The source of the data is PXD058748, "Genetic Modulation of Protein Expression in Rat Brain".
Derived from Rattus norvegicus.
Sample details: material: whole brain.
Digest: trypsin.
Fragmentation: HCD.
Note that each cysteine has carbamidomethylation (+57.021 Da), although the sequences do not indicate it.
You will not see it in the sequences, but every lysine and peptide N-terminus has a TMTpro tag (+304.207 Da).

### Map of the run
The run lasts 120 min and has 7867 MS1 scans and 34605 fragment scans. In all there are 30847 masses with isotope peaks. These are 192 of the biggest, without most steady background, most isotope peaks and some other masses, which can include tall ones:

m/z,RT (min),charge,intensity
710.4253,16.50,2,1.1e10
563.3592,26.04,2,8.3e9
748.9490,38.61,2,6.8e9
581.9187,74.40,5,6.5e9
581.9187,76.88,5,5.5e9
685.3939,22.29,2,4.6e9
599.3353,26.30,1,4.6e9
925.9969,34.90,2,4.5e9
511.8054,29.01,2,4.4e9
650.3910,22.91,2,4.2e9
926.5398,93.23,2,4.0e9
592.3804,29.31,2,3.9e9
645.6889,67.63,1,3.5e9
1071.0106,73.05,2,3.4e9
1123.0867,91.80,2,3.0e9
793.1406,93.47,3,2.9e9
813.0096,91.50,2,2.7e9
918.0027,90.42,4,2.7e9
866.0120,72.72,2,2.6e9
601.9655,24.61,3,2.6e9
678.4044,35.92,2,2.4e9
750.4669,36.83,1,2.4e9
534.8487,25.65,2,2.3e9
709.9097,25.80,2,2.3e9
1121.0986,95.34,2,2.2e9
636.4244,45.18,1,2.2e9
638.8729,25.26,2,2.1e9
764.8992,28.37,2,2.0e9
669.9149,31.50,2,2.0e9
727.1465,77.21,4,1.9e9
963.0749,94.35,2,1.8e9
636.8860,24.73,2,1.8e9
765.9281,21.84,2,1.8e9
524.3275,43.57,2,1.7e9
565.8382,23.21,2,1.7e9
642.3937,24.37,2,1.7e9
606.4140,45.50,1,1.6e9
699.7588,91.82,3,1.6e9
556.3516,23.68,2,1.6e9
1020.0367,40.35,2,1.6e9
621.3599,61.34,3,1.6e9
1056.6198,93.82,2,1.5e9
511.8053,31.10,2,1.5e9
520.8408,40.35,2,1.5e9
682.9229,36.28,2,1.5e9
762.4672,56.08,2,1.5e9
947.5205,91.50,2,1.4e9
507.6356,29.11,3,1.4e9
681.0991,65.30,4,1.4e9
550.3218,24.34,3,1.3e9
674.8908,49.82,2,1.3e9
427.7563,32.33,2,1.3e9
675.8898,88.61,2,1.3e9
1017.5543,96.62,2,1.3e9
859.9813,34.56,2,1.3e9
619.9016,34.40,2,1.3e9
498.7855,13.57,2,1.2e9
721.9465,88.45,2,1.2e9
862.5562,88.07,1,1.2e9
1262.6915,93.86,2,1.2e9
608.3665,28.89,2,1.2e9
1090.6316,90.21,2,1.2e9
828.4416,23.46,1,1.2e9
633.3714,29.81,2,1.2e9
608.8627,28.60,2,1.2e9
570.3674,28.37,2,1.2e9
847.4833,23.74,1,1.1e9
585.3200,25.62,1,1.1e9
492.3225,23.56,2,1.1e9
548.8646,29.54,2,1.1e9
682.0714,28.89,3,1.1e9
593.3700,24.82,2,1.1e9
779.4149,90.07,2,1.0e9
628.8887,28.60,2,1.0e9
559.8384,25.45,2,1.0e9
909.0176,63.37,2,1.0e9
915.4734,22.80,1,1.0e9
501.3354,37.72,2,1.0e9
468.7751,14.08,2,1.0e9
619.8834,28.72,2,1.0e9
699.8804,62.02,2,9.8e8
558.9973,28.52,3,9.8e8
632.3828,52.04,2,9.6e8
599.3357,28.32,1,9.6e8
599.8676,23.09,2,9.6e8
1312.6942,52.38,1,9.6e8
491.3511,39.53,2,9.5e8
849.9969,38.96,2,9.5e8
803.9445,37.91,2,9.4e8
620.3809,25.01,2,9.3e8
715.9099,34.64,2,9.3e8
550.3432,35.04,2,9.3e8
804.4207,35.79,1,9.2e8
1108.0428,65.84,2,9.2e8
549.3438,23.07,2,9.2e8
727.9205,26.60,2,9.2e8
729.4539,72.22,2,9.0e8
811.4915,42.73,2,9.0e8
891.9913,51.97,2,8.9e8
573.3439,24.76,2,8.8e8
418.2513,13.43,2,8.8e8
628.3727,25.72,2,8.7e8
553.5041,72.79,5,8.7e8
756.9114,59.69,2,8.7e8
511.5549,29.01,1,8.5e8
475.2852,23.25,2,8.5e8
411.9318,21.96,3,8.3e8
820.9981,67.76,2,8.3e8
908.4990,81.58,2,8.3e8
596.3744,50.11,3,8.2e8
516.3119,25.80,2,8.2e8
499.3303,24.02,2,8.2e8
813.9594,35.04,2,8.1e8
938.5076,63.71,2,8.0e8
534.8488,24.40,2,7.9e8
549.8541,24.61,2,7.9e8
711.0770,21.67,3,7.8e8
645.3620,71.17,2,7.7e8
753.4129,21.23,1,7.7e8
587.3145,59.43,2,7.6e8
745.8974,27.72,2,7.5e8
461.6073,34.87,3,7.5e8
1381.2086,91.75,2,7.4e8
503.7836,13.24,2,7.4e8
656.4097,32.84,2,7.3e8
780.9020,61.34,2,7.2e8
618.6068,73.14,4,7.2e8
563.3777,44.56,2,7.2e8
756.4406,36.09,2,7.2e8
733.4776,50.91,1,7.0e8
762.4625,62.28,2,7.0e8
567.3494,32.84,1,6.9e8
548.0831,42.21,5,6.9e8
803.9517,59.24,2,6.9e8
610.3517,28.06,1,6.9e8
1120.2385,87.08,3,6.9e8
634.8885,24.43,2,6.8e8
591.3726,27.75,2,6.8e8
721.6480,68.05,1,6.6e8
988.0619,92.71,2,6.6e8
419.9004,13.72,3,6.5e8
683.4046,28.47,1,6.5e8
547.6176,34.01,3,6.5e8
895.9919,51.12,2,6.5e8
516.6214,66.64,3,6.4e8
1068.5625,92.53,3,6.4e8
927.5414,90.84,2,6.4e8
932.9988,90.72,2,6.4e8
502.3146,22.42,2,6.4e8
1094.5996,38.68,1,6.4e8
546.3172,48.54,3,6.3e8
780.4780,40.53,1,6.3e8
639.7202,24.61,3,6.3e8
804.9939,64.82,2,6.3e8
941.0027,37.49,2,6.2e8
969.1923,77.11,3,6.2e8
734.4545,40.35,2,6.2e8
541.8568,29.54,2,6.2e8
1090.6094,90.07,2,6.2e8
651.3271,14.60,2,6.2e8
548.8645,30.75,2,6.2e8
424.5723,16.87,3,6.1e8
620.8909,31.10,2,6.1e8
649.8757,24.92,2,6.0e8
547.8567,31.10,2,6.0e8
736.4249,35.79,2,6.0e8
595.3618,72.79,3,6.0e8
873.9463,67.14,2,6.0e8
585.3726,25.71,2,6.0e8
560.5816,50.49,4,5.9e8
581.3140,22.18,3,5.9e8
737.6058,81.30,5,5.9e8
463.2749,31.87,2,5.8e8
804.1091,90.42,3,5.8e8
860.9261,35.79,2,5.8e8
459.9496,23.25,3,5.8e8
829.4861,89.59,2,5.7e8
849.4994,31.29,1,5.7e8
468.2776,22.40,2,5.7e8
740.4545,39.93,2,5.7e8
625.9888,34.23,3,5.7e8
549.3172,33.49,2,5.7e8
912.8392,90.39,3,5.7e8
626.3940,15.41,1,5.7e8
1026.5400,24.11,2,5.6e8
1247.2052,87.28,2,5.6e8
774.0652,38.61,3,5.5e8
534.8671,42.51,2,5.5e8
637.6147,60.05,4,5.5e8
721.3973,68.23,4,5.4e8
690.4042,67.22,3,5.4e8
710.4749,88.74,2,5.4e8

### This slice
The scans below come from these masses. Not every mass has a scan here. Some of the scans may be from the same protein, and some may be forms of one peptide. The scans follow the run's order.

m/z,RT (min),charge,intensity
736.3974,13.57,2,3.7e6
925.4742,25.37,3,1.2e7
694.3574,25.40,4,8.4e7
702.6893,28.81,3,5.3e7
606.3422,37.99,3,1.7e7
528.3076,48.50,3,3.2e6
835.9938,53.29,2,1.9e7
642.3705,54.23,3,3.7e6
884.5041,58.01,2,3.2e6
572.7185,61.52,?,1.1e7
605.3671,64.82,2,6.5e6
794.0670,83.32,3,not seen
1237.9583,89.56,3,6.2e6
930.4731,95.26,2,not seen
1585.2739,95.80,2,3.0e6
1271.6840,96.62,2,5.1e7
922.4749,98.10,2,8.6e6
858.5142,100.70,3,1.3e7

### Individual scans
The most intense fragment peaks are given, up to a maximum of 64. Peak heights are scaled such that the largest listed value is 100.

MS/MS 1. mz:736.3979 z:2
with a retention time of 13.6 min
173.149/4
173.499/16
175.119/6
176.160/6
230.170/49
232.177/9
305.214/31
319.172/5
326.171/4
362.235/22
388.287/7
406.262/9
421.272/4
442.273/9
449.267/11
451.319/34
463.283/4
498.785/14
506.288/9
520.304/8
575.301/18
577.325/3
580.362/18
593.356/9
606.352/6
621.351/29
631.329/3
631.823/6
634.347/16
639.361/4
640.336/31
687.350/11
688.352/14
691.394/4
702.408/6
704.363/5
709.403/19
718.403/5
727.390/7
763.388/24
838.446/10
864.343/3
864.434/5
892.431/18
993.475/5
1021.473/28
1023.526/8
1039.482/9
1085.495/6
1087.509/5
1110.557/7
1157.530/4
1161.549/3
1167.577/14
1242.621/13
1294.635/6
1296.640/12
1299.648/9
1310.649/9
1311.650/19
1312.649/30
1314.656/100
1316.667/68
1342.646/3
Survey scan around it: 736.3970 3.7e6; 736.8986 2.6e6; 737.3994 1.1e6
Candidate sequences:
1) GSGQEEEK: secure
Protein: Neurofilament medium polypeptide (Nefm, P12839)
Explained peaks:
451.319,y(1)
305.214,tag ion
1021.473,b(7)
763.388,b(5)
362.235,b(1)
709.403,y(3)
580.362,y(2)
892.431,b(6)
634.347,b(4)
449.267,b(2)
838.446,y(4)
506.288,b(3)
1023.526,y(6)
727.390,precursor-H2O^2
1110.557,y(7)
606.352,a(4)
864.434,a(6)
993.475,a(7)
421.272,a(2)
691.394,y(3)-H2O

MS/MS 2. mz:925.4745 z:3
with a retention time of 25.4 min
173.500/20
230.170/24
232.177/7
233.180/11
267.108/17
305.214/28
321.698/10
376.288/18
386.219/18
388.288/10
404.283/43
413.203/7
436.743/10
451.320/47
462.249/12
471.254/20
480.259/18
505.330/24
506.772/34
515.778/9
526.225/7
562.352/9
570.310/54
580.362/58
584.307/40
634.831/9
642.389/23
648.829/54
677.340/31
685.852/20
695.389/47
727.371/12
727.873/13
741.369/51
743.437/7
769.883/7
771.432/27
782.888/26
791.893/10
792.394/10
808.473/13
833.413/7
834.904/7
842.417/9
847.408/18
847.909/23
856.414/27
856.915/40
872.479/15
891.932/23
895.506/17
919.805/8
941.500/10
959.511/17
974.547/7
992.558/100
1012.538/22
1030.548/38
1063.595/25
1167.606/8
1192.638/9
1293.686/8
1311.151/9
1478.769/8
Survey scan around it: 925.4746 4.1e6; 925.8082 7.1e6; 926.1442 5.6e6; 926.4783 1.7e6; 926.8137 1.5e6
Candidate sequences:
1) VTHETSAHEGQTEAPSIDEK: secure
Protein: Ubiquitin carboxyl-terminal hydrolase isozyme L3 (Uchl3, Q91Y78)
Explained peaks:
992.558,y(6)
580.362,y(2)
648.829,b(9)^2
741.369,b(11)^2
695.389,y(3)
451.320,y(1)
404.283,b(1)
584.307,b(8)^2
856.915,b(13)^2 isotope
1030.548,b(7)
506.772,b(7)-H2O^2
677.340,b(10)^2
305.214,tag ion
856.414,b(13)^2
771.432,b(4)
782.888,b(12)-H2O^2
1063.595,y(7)
505.330,b(2)
847.909,b(13)-H2O^2 isotope
642.389,b(3)
891.932,b(14)^2
1012.538,b(7)-H2O
471.254,b(6)-H2O^2
386.219,b(4)^2
376.288,a(1)
480.259,b(6)^2
847.408,b(13)-H2O^2
895.506,y(5)
267.108,internal HE
959.511,b(6)
872.479,b(5)
808.473,y(4)
792.394,b(12)^2 isotope
436.743,b(5)^2
941.500,b(6)-H2O
321.698,b(3)^2
791.893,b(12)^2
515.778,b(7)^2
562.352,y(2)-H2O
1192.638,y(8)
1167.606,b(8)
919.805,precursor-NH3^3
1293.686,y(9)
1478.769,y(11)
413.203,internal PSID
974.547,y(6)-H2O
743.437,a(4)

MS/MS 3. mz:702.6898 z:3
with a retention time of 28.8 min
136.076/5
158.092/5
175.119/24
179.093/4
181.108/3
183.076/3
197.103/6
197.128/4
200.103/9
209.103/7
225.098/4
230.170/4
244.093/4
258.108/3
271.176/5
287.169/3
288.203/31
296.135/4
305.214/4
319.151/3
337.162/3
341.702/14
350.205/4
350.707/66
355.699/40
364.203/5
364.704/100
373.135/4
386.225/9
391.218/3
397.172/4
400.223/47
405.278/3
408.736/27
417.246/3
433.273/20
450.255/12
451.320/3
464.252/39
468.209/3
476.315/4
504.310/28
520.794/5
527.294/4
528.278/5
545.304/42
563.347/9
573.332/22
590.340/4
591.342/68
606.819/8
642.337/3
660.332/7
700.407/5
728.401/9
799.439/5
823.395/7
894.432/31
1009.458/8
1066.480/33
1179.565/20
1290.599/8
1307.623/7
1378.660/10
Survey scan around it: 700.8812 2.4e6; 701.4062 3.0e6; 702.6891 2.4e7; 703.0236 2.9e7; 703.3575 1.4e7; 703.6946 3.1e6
Candidate sequences:
1) QASHAQLGDAYDQEIR: secure
Protein: Neurofilament medium polypeptide (Nefm, P12839)
Explained peaks:
364.704,b(4)^2
591.342,b(3)
400.223,b(5)^2
545.304,y(4)
355.699,b(4)-H2O^2
464.252,b(6)^2
1066.480,y(9)
894.432,y(7)
288.203,y(2)
504.310,b(2)
175.119,y(1)
573.332,b(3)-H2O
433.273,b(1)
1179.565,y(10)
1378.660,y(12)
563.347,a(3)
728.401,b(4)
200.103,internal AQ
606.819,b(9)^2
1009.458,y(8)
1290.599,y(11)-NH3
1307.623,y(11)
209.103,internal HA
823.395,y(6)
660.332,y(5)
197.103,internal SH-CO
271.176,y(2)-NH3
799.439,b(5)
158.092,y(1)-NH3
700.407,a(4)
136.076,Y immonium
528.278,y(4)-NH3
520.794,b(7)^2
296.135,internal ASH
476.315,a(2)
305.214,tag ion
244.093,internal DQ
373.135,internal DQE
225.098,internal SH
527.294,y(4)-H2O
417.246,y(3)
258.108,internal QE
337.162,internal HAQ
391.218,b(5)-H2O^2
181.108,internal HA-CO
642.337,b(10)^2
405.278,a(1)

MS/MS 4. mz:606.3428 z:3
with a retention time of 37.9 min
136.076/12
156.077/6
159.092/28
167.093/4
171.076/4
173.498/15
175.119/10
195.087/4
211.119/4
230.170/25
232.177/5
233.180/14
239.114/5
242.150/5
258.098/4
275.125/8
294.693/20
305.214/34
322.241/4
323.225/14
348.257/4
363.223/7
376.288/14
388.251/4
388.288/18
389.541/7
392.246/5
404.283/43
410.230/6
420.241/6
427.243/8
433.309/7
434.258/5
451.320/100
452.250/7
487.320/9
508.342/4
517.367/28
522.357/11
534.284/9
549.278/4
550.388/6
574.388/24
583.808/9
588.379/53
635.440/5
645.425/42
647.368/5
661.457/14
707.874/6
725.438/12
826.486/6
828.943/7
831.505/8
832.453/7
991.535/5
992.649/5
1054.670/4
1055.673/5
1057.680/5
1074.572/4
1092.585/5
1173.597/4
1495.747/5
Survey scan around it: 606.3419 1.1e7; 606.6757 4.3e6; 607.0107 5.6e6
Candidate sequences:
1) VIQWCTHHK: secure
Protein: S-phase kinase-associated protein 1 (Skp1, Q6PEC4)
Explained peaks:
451.320,y(1)
588.379,y(2)
404.283,b(1)
645.425,b(3)
305.214,tag ion
159.092,W immonium
517.367,b(2)
294.693,y(2)^2
376.288,a(1)
725.438,y(3)
275.125,internal HH
831.505,b(4)
433.309,y(1)-H2O
363.223,y(3)^2
826.486,y(4)
242.150,internal IQ
239.114,internal TH
991.535,b(5)
1092.585,b(6)
211.119,internal TH-CO
1074.572,b(6)-H2O

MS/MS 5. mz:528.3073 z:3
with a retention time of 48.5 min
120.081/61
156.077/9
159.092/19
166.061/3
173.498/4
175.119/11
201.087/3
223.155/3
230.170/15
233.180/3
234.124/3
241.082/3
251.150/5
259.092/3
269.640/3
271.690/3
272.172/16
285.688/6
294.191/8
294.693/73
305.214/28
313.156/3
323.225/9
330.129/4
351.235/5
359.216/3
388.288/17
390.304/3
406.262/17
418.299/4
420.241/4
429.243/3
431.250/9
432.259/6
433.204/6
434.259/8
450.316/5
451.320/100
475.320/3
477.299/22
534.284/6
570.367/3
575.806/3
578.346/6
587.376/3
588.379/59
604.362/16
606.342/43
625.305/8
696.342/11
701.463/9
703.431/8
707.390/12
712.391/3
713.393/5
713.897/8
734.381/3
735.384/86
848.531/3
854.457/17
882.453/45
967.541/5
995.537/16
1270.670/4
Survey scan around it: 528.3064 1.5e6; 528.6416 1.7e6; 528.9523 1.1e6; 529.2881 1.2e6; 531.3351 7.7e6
Candidate sequences:
1) TAEEFLHK: secure
Protein: Scinderin (Scin, Q7TQ08)
Explained peaks:
451.320,y(1)
735.384,b(4)
294.693,y(2)^2
120.081,F immonium
588.379,y(2)
882.453,b(5)
606.342,b(3)
305.214,tag ion
477.299,b(2)
854.457,a(5)
406.262,b(1)
995.537,b(6)
707.390,a(4)
701.463,y(3)
578.346,a(3)
251.150,internal LH
351.235,y(3)^2
967.541,a(6)
330.129,internal AEE
201.087,internal AE
223.155,internal LH-CO
570.367,y(2)-H2O
259.092,internal EE
241.082,internal EE-H2O
848.531,y(4)

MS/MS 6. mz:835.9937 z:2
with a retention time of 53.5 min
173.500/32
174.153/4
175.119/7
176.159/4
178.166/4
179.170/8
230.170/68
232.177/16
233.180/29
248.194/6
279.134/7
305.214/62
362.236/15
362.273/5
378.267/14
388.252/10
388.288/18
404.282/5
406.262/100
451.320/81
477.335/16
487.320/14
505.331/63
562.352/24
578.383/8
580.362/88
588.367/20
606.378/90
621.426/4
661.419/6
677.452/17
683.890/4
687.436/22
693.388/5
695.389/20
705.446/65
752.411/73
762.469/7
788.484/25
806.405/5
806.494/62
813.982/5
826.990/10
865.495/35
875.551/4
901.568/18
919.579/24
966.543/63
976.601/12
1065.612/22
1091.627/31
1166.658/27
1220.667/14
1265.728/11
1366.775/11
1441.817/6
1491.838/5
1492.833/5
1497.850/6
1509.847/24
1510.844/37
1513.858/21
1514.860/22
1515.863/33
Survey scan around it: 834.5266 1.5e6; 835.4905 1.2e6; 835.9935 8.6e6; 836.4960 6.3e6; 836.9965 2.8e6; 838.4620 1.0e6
Candidate sequences:
1) TVTVTLGDEK: secure
Protein: Ryanodine receptor 2 (Ryr2, B0LPN4)
Explained peaks:
406.262,b(1)
606.378,b(3)
580.362,y(2)
451.320,y(1)
752.411,y(4)
705.446,b(4)
966.543,y(6)
505.331,b(2)
305.214,tag ion
806.494,b(5)
865.495,y(5)
1091.627,b(8)
1166.658,y(8)
788.484,b(5)-H2O
919.579,b(6)
562.352,y(2)-H2O
1065.612,y(7)
687.436,b(4)-H2O
695.389,y(3)
588.367,b(3)-H2O
901.568,b(6)-H2O
677.452,a(4)
477.335,a(2)
378.267,a(1)
487.320,b(2)-H2O
1220.667,b(9)
976.601,b(7)
1265.728,y(9)
826.990,precursor-H2O^2
578.383,a(3)

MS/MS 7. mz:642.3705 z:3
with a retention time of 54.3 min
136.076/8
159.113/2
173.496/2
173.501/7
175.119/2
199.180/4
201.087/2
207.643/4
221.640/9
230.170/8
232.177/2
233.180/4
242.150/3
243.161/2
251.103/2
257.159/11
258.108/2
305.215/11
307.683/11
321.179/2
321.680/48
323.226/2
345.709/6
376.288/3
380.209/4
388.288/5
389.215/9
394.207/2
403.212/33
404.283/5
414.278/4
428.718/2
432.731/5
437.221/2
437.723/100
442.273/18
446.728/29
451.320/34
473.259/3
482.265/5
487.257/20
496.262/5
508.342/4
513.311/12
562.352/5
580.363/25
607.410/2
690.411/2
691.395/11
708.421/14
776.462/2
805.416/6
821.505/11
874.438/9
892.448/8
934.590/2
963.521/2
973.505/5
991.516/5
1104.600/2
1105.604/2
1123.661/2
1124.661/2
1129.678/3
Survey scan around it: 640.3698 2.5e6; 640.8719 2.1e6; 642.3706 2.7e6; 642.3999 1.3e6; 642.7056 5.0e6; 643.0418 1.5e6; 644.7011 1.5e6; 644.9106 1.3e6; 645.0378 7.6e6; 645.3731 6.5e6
Candidate sequences:
1) HAEYSVILQEK: secure
Protein: PHD finger protein 10 (Phf10, Q4V7A6)
Explained peaks:
437.723,b(5)-H2O^2
321.680,b(3)^2
451.320,y(1)
403.212,b(4)^2
446.728,b(5)^2
580.363,y(2)
487.257,b(6)-H2O^2
442.273,b(1)
708.421,y(3)
513.311,b(2)
257.159,b(2)^2
691.395,y(3)-NH3
821.505,y(4)
305.215,tag ion
874.438,b(5)-H2O
221.640,b(1)^2
136.076,Y immonium
892.448,b(5)
345.709,y(3)-H2O^2
805.416,b(4)
973.505,b(6)-H2O
991.516,b(6)
496.262,b(6)^2
562.352,y(2)-H2O
414.278,a(1)
242.150,internal LQ
690.411,y(3)-H2O
394.207,b(4)-H2O^2
201.087,internal AE
963.521,a(6)
1105.604,b(7) isotope
934.590,y(5)
251.103,internal YS
258.108,internal QE
1104.600,b(7)

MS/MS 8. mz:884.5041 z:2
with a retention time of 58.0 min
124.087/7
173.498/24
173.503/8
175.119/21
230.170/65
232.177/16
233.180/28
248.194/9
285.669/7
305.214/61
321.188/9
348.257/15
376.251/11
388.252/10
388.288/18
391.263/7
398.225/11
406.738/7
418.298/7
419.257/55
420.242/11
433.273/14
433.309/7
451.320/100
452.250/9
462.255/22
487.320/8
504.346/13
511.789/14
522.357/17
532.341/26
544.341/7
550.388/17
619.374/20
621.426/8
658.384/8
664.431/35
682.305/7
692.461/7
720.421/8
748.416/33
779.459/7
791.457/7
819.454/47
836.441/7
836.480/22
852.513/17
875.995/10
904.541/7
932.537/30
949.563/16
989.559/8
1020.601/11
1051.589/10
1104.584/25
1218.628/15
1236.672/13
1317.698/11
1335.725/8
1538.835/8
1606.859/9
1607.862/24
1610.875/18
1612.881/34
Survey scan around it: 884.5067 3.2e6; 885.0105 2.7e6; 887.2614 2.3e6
Candidate sequences:
1) NLSEALGDNVK: secure
Protein: Transcriptional adapter 1 (Tada1, Q5BJQ7)
Explained peaks:
451.320,y(1)
305.214,tag ion
419.257,b(1)
819.454,b(5)
664.431,y(3)
748.416,b(4)
932.537,b(6)
532.341,b(2)
1104.584,b(8)
836.480,y(5)
619.374,b(3)
550.388,y(2)
949.563,y(6)
1218.628,b(9)
504.346,a(2)
1236.672,y(9)
1317.698,b(10)
1020.601,y(7)
875.995,precursor-NH3^2
720.421,a(4)
989.559,b(7)
779.459,y(4)
433.309,y(1)-H2O
791.457,a(5)
391.263,a(1)
904.541,a(6)

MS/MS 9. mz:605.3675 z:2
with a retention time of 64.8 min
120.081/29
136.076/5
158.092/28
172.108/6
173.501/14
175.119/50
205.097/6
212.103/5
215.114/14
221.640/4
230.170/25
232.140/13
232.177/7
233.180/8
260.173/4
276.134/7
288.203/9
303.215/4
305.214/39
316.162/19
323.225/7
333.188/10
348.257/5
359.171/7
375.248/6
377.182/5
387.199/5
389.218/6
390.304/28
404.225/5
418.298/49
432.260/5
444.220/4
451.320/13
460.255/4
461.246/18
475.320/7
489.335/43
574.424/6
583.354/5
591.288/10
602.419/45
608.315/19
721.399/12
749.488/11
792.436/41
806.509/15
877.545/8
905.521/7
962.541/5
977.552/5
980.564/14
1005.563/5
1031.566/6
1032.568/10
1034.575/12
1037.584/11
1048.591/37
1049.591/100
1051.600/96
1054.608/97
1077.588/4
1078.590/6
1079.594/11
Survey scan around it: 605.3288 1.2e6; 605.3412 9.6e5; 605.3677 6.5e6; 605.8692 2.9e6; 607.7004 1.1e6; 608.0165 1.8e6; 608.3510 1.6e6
Candidate sequences:
1) IAIFGATGR: secure
Protein: Flavin reductase (NADPH) (Blvrb, A0A8I5ZUN1)
Explained peaks:
175.119,y(1)
418.298,b(1)
602.419,b(3)
489.335,b(2)
792.436,y(8)
305.214,tag ion
120.081,F immonium
158.092,y(1)-NH3
390.304,a(1)
316.162,y(3)-NH3
608.315,y(6)
461.246,y(5)
806.509,b(5)
215.114,y(2)-NH3
232.140,y(2)
721.399,y(7)
749.488,b(4)
591.288,y(6)-NH3
333.188,y(3)
877.545,b(6)
276.134,internal FGA
574.424,a(3)
389.218,internal AIFG
205.097,internal FG
404.225,y(4)
387.199,y(4)-NH3
377.182,internal FGAT
444.220,y(5)-NH3

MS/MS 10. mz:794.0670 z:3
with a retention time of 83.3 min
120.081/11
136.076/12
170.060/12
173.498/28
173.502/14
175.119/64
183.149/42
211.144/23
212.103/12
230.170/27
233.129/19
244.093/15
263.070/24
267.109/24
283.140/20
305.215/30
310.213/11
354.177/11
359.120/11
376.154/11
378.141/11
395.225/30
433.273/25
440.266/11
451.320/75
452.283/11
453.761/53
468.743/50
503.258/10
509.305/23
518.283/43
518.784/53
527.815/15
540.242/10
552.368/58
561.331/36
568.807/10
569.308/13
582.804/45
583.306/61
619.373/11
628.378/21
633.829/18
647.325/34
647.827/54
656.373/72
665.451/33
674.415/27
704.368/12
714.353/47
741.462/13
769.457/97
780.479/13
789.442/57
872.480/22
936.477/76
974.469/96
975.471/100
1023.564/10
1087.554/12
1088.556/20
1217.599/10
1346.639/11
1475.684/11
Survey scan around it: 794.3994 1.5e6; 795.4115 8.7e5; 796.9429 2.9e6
Candidate sequences:
1) FGFLHEEELPYPNAAADR: secure
Protein: USP6 N-terminal-like protein (Usp6nl, A0A8I6AXD4)
Explained peaks:
975.471,y(9) isotope
769.457,b(4)
974.469,y(9)
656.373,b(3)
175.119,y(1)
583.306,b(7)^2 isotope
518.784,b(6)^2 isotope
453.761,b(5)^2
714.353,y(7)
582.804,b(7)^2
518.283,b(6)^2
647.325,b(8)^2
305.215,tag ion
509.305,b(2)
628.378,a(3)
283.140,internal PNA
741.462,a(4)
1087.554,y(10)
136.076,Y immonium
452.283,b(1)
354.177,internal PNAA
120.081,F immonium
503.258,y(5)
540.242,internal PNAAAD

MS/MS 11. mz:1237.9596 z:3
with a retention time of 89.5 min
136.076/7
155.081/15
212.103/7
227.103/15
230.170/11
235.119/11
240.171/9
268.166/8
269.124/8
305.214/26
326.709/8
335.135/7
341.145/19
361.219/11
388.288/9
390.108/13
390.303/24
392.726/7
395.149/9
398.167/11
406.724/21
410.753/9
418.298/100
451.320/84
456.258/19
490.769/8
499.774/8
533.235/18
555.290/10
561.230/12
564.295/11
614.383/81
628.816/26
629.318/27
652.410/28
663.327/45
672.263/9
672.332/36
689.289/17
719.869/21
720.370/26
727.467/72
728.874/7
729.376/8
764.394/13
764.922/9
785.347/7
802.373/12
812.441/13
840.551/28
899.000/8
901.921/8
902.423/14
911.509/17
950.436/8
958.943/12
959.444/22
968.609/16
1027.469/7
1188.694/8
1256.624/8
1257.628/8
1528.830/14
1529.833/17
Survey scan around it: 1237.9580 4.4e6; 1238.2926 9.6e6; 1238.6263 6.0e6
Candidate sequences:
1) LPHCVSEESLACDNPGLPENGYQILYK: secure
Protein: Seizure 6-like protein (Sez6l, D4AD89)
Explained peaks:
418.298,b(1)
451.320,y(1)
614.383,y(2)
727.467,y(3)
663.327,b(9)-H2O^2
672.332,b(9)^2
840.551,y(4)
652.410,b(3)
629.318,b(8)^2 isotope
720.370,b(10)-H2O^2 isotope
305.214,tag ion
628.816,b(8)^2
390.303,a(1)
959.444,b(14)^2 isotope
719.869,b(10)-H2O^2
406.724,b(4)^2
456.258,b(5)^2
341.145,internal PEN
911.509,b(5)
689.289,internal PENGYQ
1529.833,y(10) isotope
968.609,y(5)
155.081,internal PG
227.103,internal PE
902.423,b(13)^2 isotope
1528.830,y(10)
812.441,b(4)
764.394,b(11)^2
390.108,internal CDN
561.230,internal PENGY
958.943,b(14)^2
564.295,b(7)^2
398.167,internal PENG
235.119,internal PH
555.290,b(7)-H2O^2
395.149,internal PHC
764.922,y(10)^2
1188.694,y(7)
901.921,b(13)^2
950.436,b(14)-NH3^2
499.774,b(6)^2
268.166,internal PGL
1257.628,b(8) isotope
1256.624,b(8)
326.709,b(3)^2
490.769,b(6)-H2O^2
269.124,internal NPG
729.376,b(10)^2 isotope
136.076,Y immonium
728.874,b(10)^2
335.135,internal NGY
1027.469,b(16)-NH3^2
212.103,internal NP

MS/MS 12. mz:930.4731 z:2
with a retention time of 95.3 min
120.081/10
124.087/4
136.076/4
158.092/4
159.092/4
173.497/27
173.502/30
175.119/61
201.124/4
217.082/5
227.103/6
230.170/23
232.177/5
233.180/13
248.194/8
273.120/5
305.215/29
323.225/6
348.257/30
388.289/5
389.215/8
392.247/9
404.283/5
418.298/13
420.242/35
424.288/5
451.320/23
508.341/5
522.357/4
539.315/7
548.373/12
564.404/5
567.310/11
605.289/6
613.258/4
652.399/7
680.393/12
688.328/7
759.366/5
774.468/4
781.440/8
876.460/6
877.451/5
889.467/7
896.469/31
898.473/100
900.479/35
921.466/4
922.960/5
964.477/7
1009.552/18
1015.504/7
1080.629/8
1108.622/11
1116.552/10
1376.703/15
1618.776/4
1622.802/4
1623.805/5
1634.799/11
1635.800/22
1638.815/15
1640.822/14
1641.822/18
Candidate sequences:
1) DFLTDLVM[Oxidation]SEVDR: secure
Protein: RAS protein activator like 2 (Rasal2, A0A8I6ABU3)
Explained peaks:
898.473,precursor-CH4SO^2
175.119,y(1)
900.479,y(8)-CH4SO
420.242,b(1)
896.469,b(5)
305.215,tag ion
1009.552,b(6)
1376.703,y(12)-CH4SO
680.393,b(3)
567.310,b(2)
1108.622,b(7)
120.081,F immonium
1116.552,y(10)-CH4SO
392.247,a(1)
389.215,y(3)
1080.629,a(7)
781.440,b(4)
688.328,y(6)-CH4SO
1015.504,y(9)-CH4SO
964.477,y(8)
652.399,a(3)
539.315,a(2)
605.289,y(5)
273.120,y(2)-NH3
921.466,precursor-H2O^2
158.092,y(1)-NH3

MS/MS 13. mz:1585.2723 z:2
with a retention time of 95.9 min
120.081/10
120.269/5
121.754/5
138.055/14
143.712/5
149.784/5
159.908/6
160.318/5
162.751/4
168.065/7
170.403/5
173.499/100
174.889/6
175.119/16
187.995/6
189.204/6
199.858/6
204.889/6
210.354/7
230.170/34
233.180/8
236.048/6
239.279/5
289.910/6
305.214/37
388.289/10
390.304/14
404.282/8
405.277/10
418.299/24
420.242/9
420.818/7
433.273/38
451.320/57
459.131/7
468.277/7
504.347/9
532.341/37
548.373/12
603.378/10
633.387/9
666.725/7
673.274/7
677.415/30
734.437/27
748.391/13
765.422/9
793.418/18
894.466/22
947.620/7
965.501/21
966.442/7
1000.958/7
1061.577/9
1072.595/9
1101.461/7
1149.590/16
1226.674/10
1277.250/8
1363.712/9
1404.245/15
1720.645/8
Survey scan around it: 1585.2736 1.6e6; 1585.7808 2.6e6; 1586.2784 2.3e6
Candidate sequences:
1) QVTCLQDFFGDDDVFIACGPEK: probable
Protein: Serine/threonine-protein kinase DCLK2 (Dclk2, Q5MPA9)
Explained peaks:
451.320,y(1)
433.273,b(1)
305.214,tag ion
532.341,b(2)
677.415,y(3)
734.437,y(4)
894.466,y(5)
965.501,y(6)
793.418,b(4)
1149.590,b(7)
120.081,F immonium
405.277,a(1)
765.422,a(4)
633.387,b(3)
504.347,a(2)

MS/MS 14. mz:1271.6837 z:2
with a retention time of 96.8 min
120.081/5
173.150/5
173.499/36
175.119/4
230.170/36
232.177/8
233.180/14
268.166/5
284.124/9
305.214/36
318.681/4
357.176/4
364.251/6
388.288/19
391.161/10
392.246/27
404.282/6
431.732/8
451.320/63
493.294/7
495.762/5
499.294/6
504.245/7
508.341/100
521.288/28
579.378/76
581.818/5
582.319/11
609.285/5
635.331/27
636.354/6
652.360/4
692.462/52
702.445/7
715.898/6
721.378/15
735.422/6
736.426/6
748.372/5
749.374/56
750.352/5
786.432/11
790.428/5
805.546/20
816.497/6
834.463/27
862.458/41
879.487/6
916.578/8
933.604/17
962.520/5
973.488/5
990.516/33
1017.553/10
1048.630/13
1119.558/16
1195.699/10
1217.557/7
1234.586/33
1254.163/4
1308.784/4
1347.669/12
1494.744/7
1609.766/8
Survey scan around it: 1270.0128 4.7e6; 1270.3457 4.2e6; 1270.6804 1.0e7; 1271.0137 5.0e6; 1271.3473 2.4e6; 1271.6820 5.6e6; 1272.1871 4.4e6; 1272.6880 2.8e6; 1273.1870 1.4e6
Candidate sequences:
1) SENNLQEDLFDQILAGK: secure
Protein: Serine/threonine-protein kinase DCLK2 (Dclk2, Q5MPA9)
Explained peaks:
508.341,y(2)
579.378,y(3)
451.320,y(1)
749.374,b(4)
692.462,y(4)
862.458,b(5)
305.214,tag ion
1234.586,b(8)
990.516,b(6)
521.288,b(2)
392.246,b(1)
635.331,b(3)
834.463,a(5)
805.546,y(5)
933.604,y(6)
1119.558,b(7)
721.378,a(4)
1048.630,y(7)
1347.669,b(9)
391.161,internal FDQ
1195.699,y(8)
916.578,y(6)-NH3
1609.766,b(11)
1217.557,b(8)-NH3
504.245,internal LFDQ
1494.744,b(10)
493.294,a(2)
364.251,a(1)
120.081,F immonium
973.488,b(6)-NH3
962.520,a(6)
1308.784,y(9)
357.176,internal DQI

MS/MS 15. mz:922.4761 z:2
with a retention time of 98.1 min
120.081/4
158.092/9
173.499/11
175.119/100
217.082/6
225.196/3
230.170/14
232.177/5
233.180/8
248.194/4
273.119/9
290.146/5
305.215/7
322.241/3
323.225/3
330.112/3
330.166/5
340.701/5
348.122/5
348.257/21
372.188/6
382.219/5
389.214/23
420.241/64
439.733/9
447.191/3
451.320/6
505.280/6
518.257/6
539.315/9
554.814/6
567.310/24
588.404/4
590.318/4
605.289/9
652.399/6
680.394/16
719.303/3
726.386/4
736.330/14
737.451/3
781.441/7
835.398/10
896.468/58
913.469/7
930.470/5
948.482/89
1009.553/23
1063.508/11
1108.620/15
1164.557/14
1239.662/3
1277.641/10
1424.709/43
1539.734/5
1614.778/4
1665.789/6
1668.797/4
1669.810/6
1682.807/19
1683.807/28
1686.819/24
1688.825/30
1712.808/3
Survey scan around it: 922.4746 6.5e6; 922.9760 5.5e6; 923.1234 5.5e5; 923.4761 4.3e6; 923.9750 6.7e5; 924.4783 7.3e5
Relative to scan 12, this peptide measures about 15.99 Da lighter. Shared peaks include that scan's b(3), b(4), b(5), b(6), b(7), y(1), y(3) and y(5). Shifted by that mass: that scan's y(8) to 948.482.
Candidate sequences:
1) DFLTDLVMSEVDR: secure
Protein: RAS protein activator like 2 (Rasal2, A0A8I6ABU3)
Explained peaks:
175.119,y(1)
948.482,y(8)
420.241,b(1)
896.468,b(5)
1424.709,y(12)
567.310,b(2)
1009.553,b(6)
389.214,y(3)
680.394,b(3)
1108.620,b(7)
736.330,y(6)
1164.557,y(10)
1063.508,y(9)
835.398,y(7)
1277.641,y(11)
273.119,y(2)-NH3
539.315,a(2)
158.092,y(1)-NH3
605.289,y(5)
305.215,tag ion
913.469,precursor-H2O^2
781.441,b(4)
217.082,internal TD
372.188,y(3)-NH3
652.399,a(3)
518.257,y(4)
348.122,internal MSE
330.166,internal LTD
930.470,y(8)-H2O
290.146,y(2)
120.081,F immonium
1239.662,b(8)
447.191,internal VMSE
330.112,internal MSE-H2O
719.303,y(6)-NH3

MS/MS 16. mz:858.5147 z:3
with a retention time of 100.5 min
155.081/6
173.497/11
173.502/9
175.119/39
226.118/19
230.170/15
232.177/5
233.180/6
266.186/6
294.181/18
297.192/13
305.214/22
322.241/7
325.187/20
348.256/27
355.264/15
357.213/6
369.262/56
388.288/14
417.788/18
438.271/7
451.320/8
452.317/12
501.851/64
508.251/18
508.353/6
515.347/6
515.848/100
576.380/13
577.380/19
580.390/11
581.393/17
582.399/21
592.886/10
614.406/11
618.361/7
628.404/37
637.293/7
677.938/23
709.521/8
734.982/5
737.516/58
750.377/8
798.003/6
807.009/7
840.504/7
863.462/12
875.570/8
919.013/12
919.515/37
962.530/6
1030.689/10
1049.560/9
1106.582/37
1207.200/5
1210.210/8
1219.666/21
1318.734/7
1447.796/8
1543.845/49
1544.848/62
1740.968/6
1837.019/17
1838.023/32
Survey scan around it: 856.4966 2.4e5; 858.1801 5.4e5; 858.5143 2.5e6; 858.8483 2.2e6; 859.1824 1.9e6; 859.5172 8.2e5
Candidate sequences:
1) KPPVPGAVIGSVILEFADR: secure
Protein: Small membrane A-kinase anchor protein (C9h2orf88, A0ABK0LCK5)
Explained peaks:
515.848,b(4)^2
1544.848,y(15) isotope
737.516,b(1)
369.262,b(1)^2
1543.845,y(15)
175.119,y(1)
628.404,b(7)^2
1106.582,y(10)
1838.023,y(18) isotope
677.938,b(8)^2
305.214,tag ion
1219.666,y(11)
325.187,internal VPGA
226.118,internal PGA
508.251,y(4)
294.181,internal PPV
417.788,b(2)^2
1837.019,y(18)
919.013,y(18)^2
863.462,y(7)
1030.689,b(4)
592.886,b(6)^2
1049.560,y(9)
709.521,a(1)
750.377,y(6)
1318.734,y(12)
637.293,y(5)
438.271,internal PGAVI
155.081,internal PG
357.213,internal VIGS
962.530,y(8)

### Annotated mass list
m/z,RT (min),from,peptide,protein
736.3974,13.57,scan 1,GSGQEEEK,Nefm
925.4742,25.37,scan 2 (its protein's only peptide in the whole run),VTHETSAHEGQTEAPSIDEK,Uchl3 (rests on one peptide)
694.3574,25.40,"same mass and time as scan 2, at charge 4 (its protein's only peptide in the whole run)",VTHETSAHEGQTEAPSIDEK,Uchl3 (rests on one peptide)
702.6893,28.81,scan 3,QASHAQLGDAYDQEIR,Nefm
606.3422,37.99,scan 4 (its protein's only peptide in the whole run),VIQWCTHHK,Skp1 (rests on one peptide)
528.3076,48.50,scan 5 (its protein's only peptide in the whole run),TAEEFLHK,Scin (rests on one peptide)
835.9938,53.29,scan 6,TVTVTLGDEK,Ryr2
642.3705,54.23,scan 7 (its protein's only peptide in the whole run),HAEYSVILQEK,Phf10 (rests on one peptide)
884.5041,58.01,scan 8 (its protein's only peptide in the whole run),NLSEALGDNVK,Tada1 (rests on one peptide)
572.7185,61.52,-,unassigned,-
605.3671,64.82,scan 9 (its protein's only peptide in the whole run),IAIFGATGR,Blvrb (rests on one peptide)
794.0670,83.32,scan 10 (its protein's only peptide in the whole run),FGFLHEEELPYPNAAADR,Usp6nl (rests on one peptide)
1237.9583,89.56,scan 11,LPHCVSEESLACDNPGLPENGYQILYK,Sez6l
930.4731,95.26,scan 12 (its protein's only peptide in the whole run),DFLTDLVM[Oxidation]SEVDR,Rasal2 (rests on one peptide)
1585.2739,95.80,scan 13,QVTCLQDFFGDDDVFIACGPEK,Dclk2
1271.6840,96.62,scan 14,SENNLQEDLFDQILAGK,Dclk2
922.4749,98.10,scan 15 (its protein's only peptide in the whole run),DFLTDLVMSEVDR,Rasal2 (rests on one peptide)
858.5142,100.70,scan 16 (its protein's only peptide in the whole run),KPPVPGAVIGSVILEFADR,C9h2orf88 (rests on one peptide)

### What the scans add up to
- Scans 1 and 3: 2 peptides of Neurofilament medium polypeptide (Nefm, P12839). These scans cover residues 139-154 and 750-757 of its 846 residues.
- Scans 13 and 14: 2 peptides of Serine/threonine-protein kinase DCLK2 (Dclk2, Q5MPA9). These scans cover residues 251-272 and 608-624 of its 767 residues.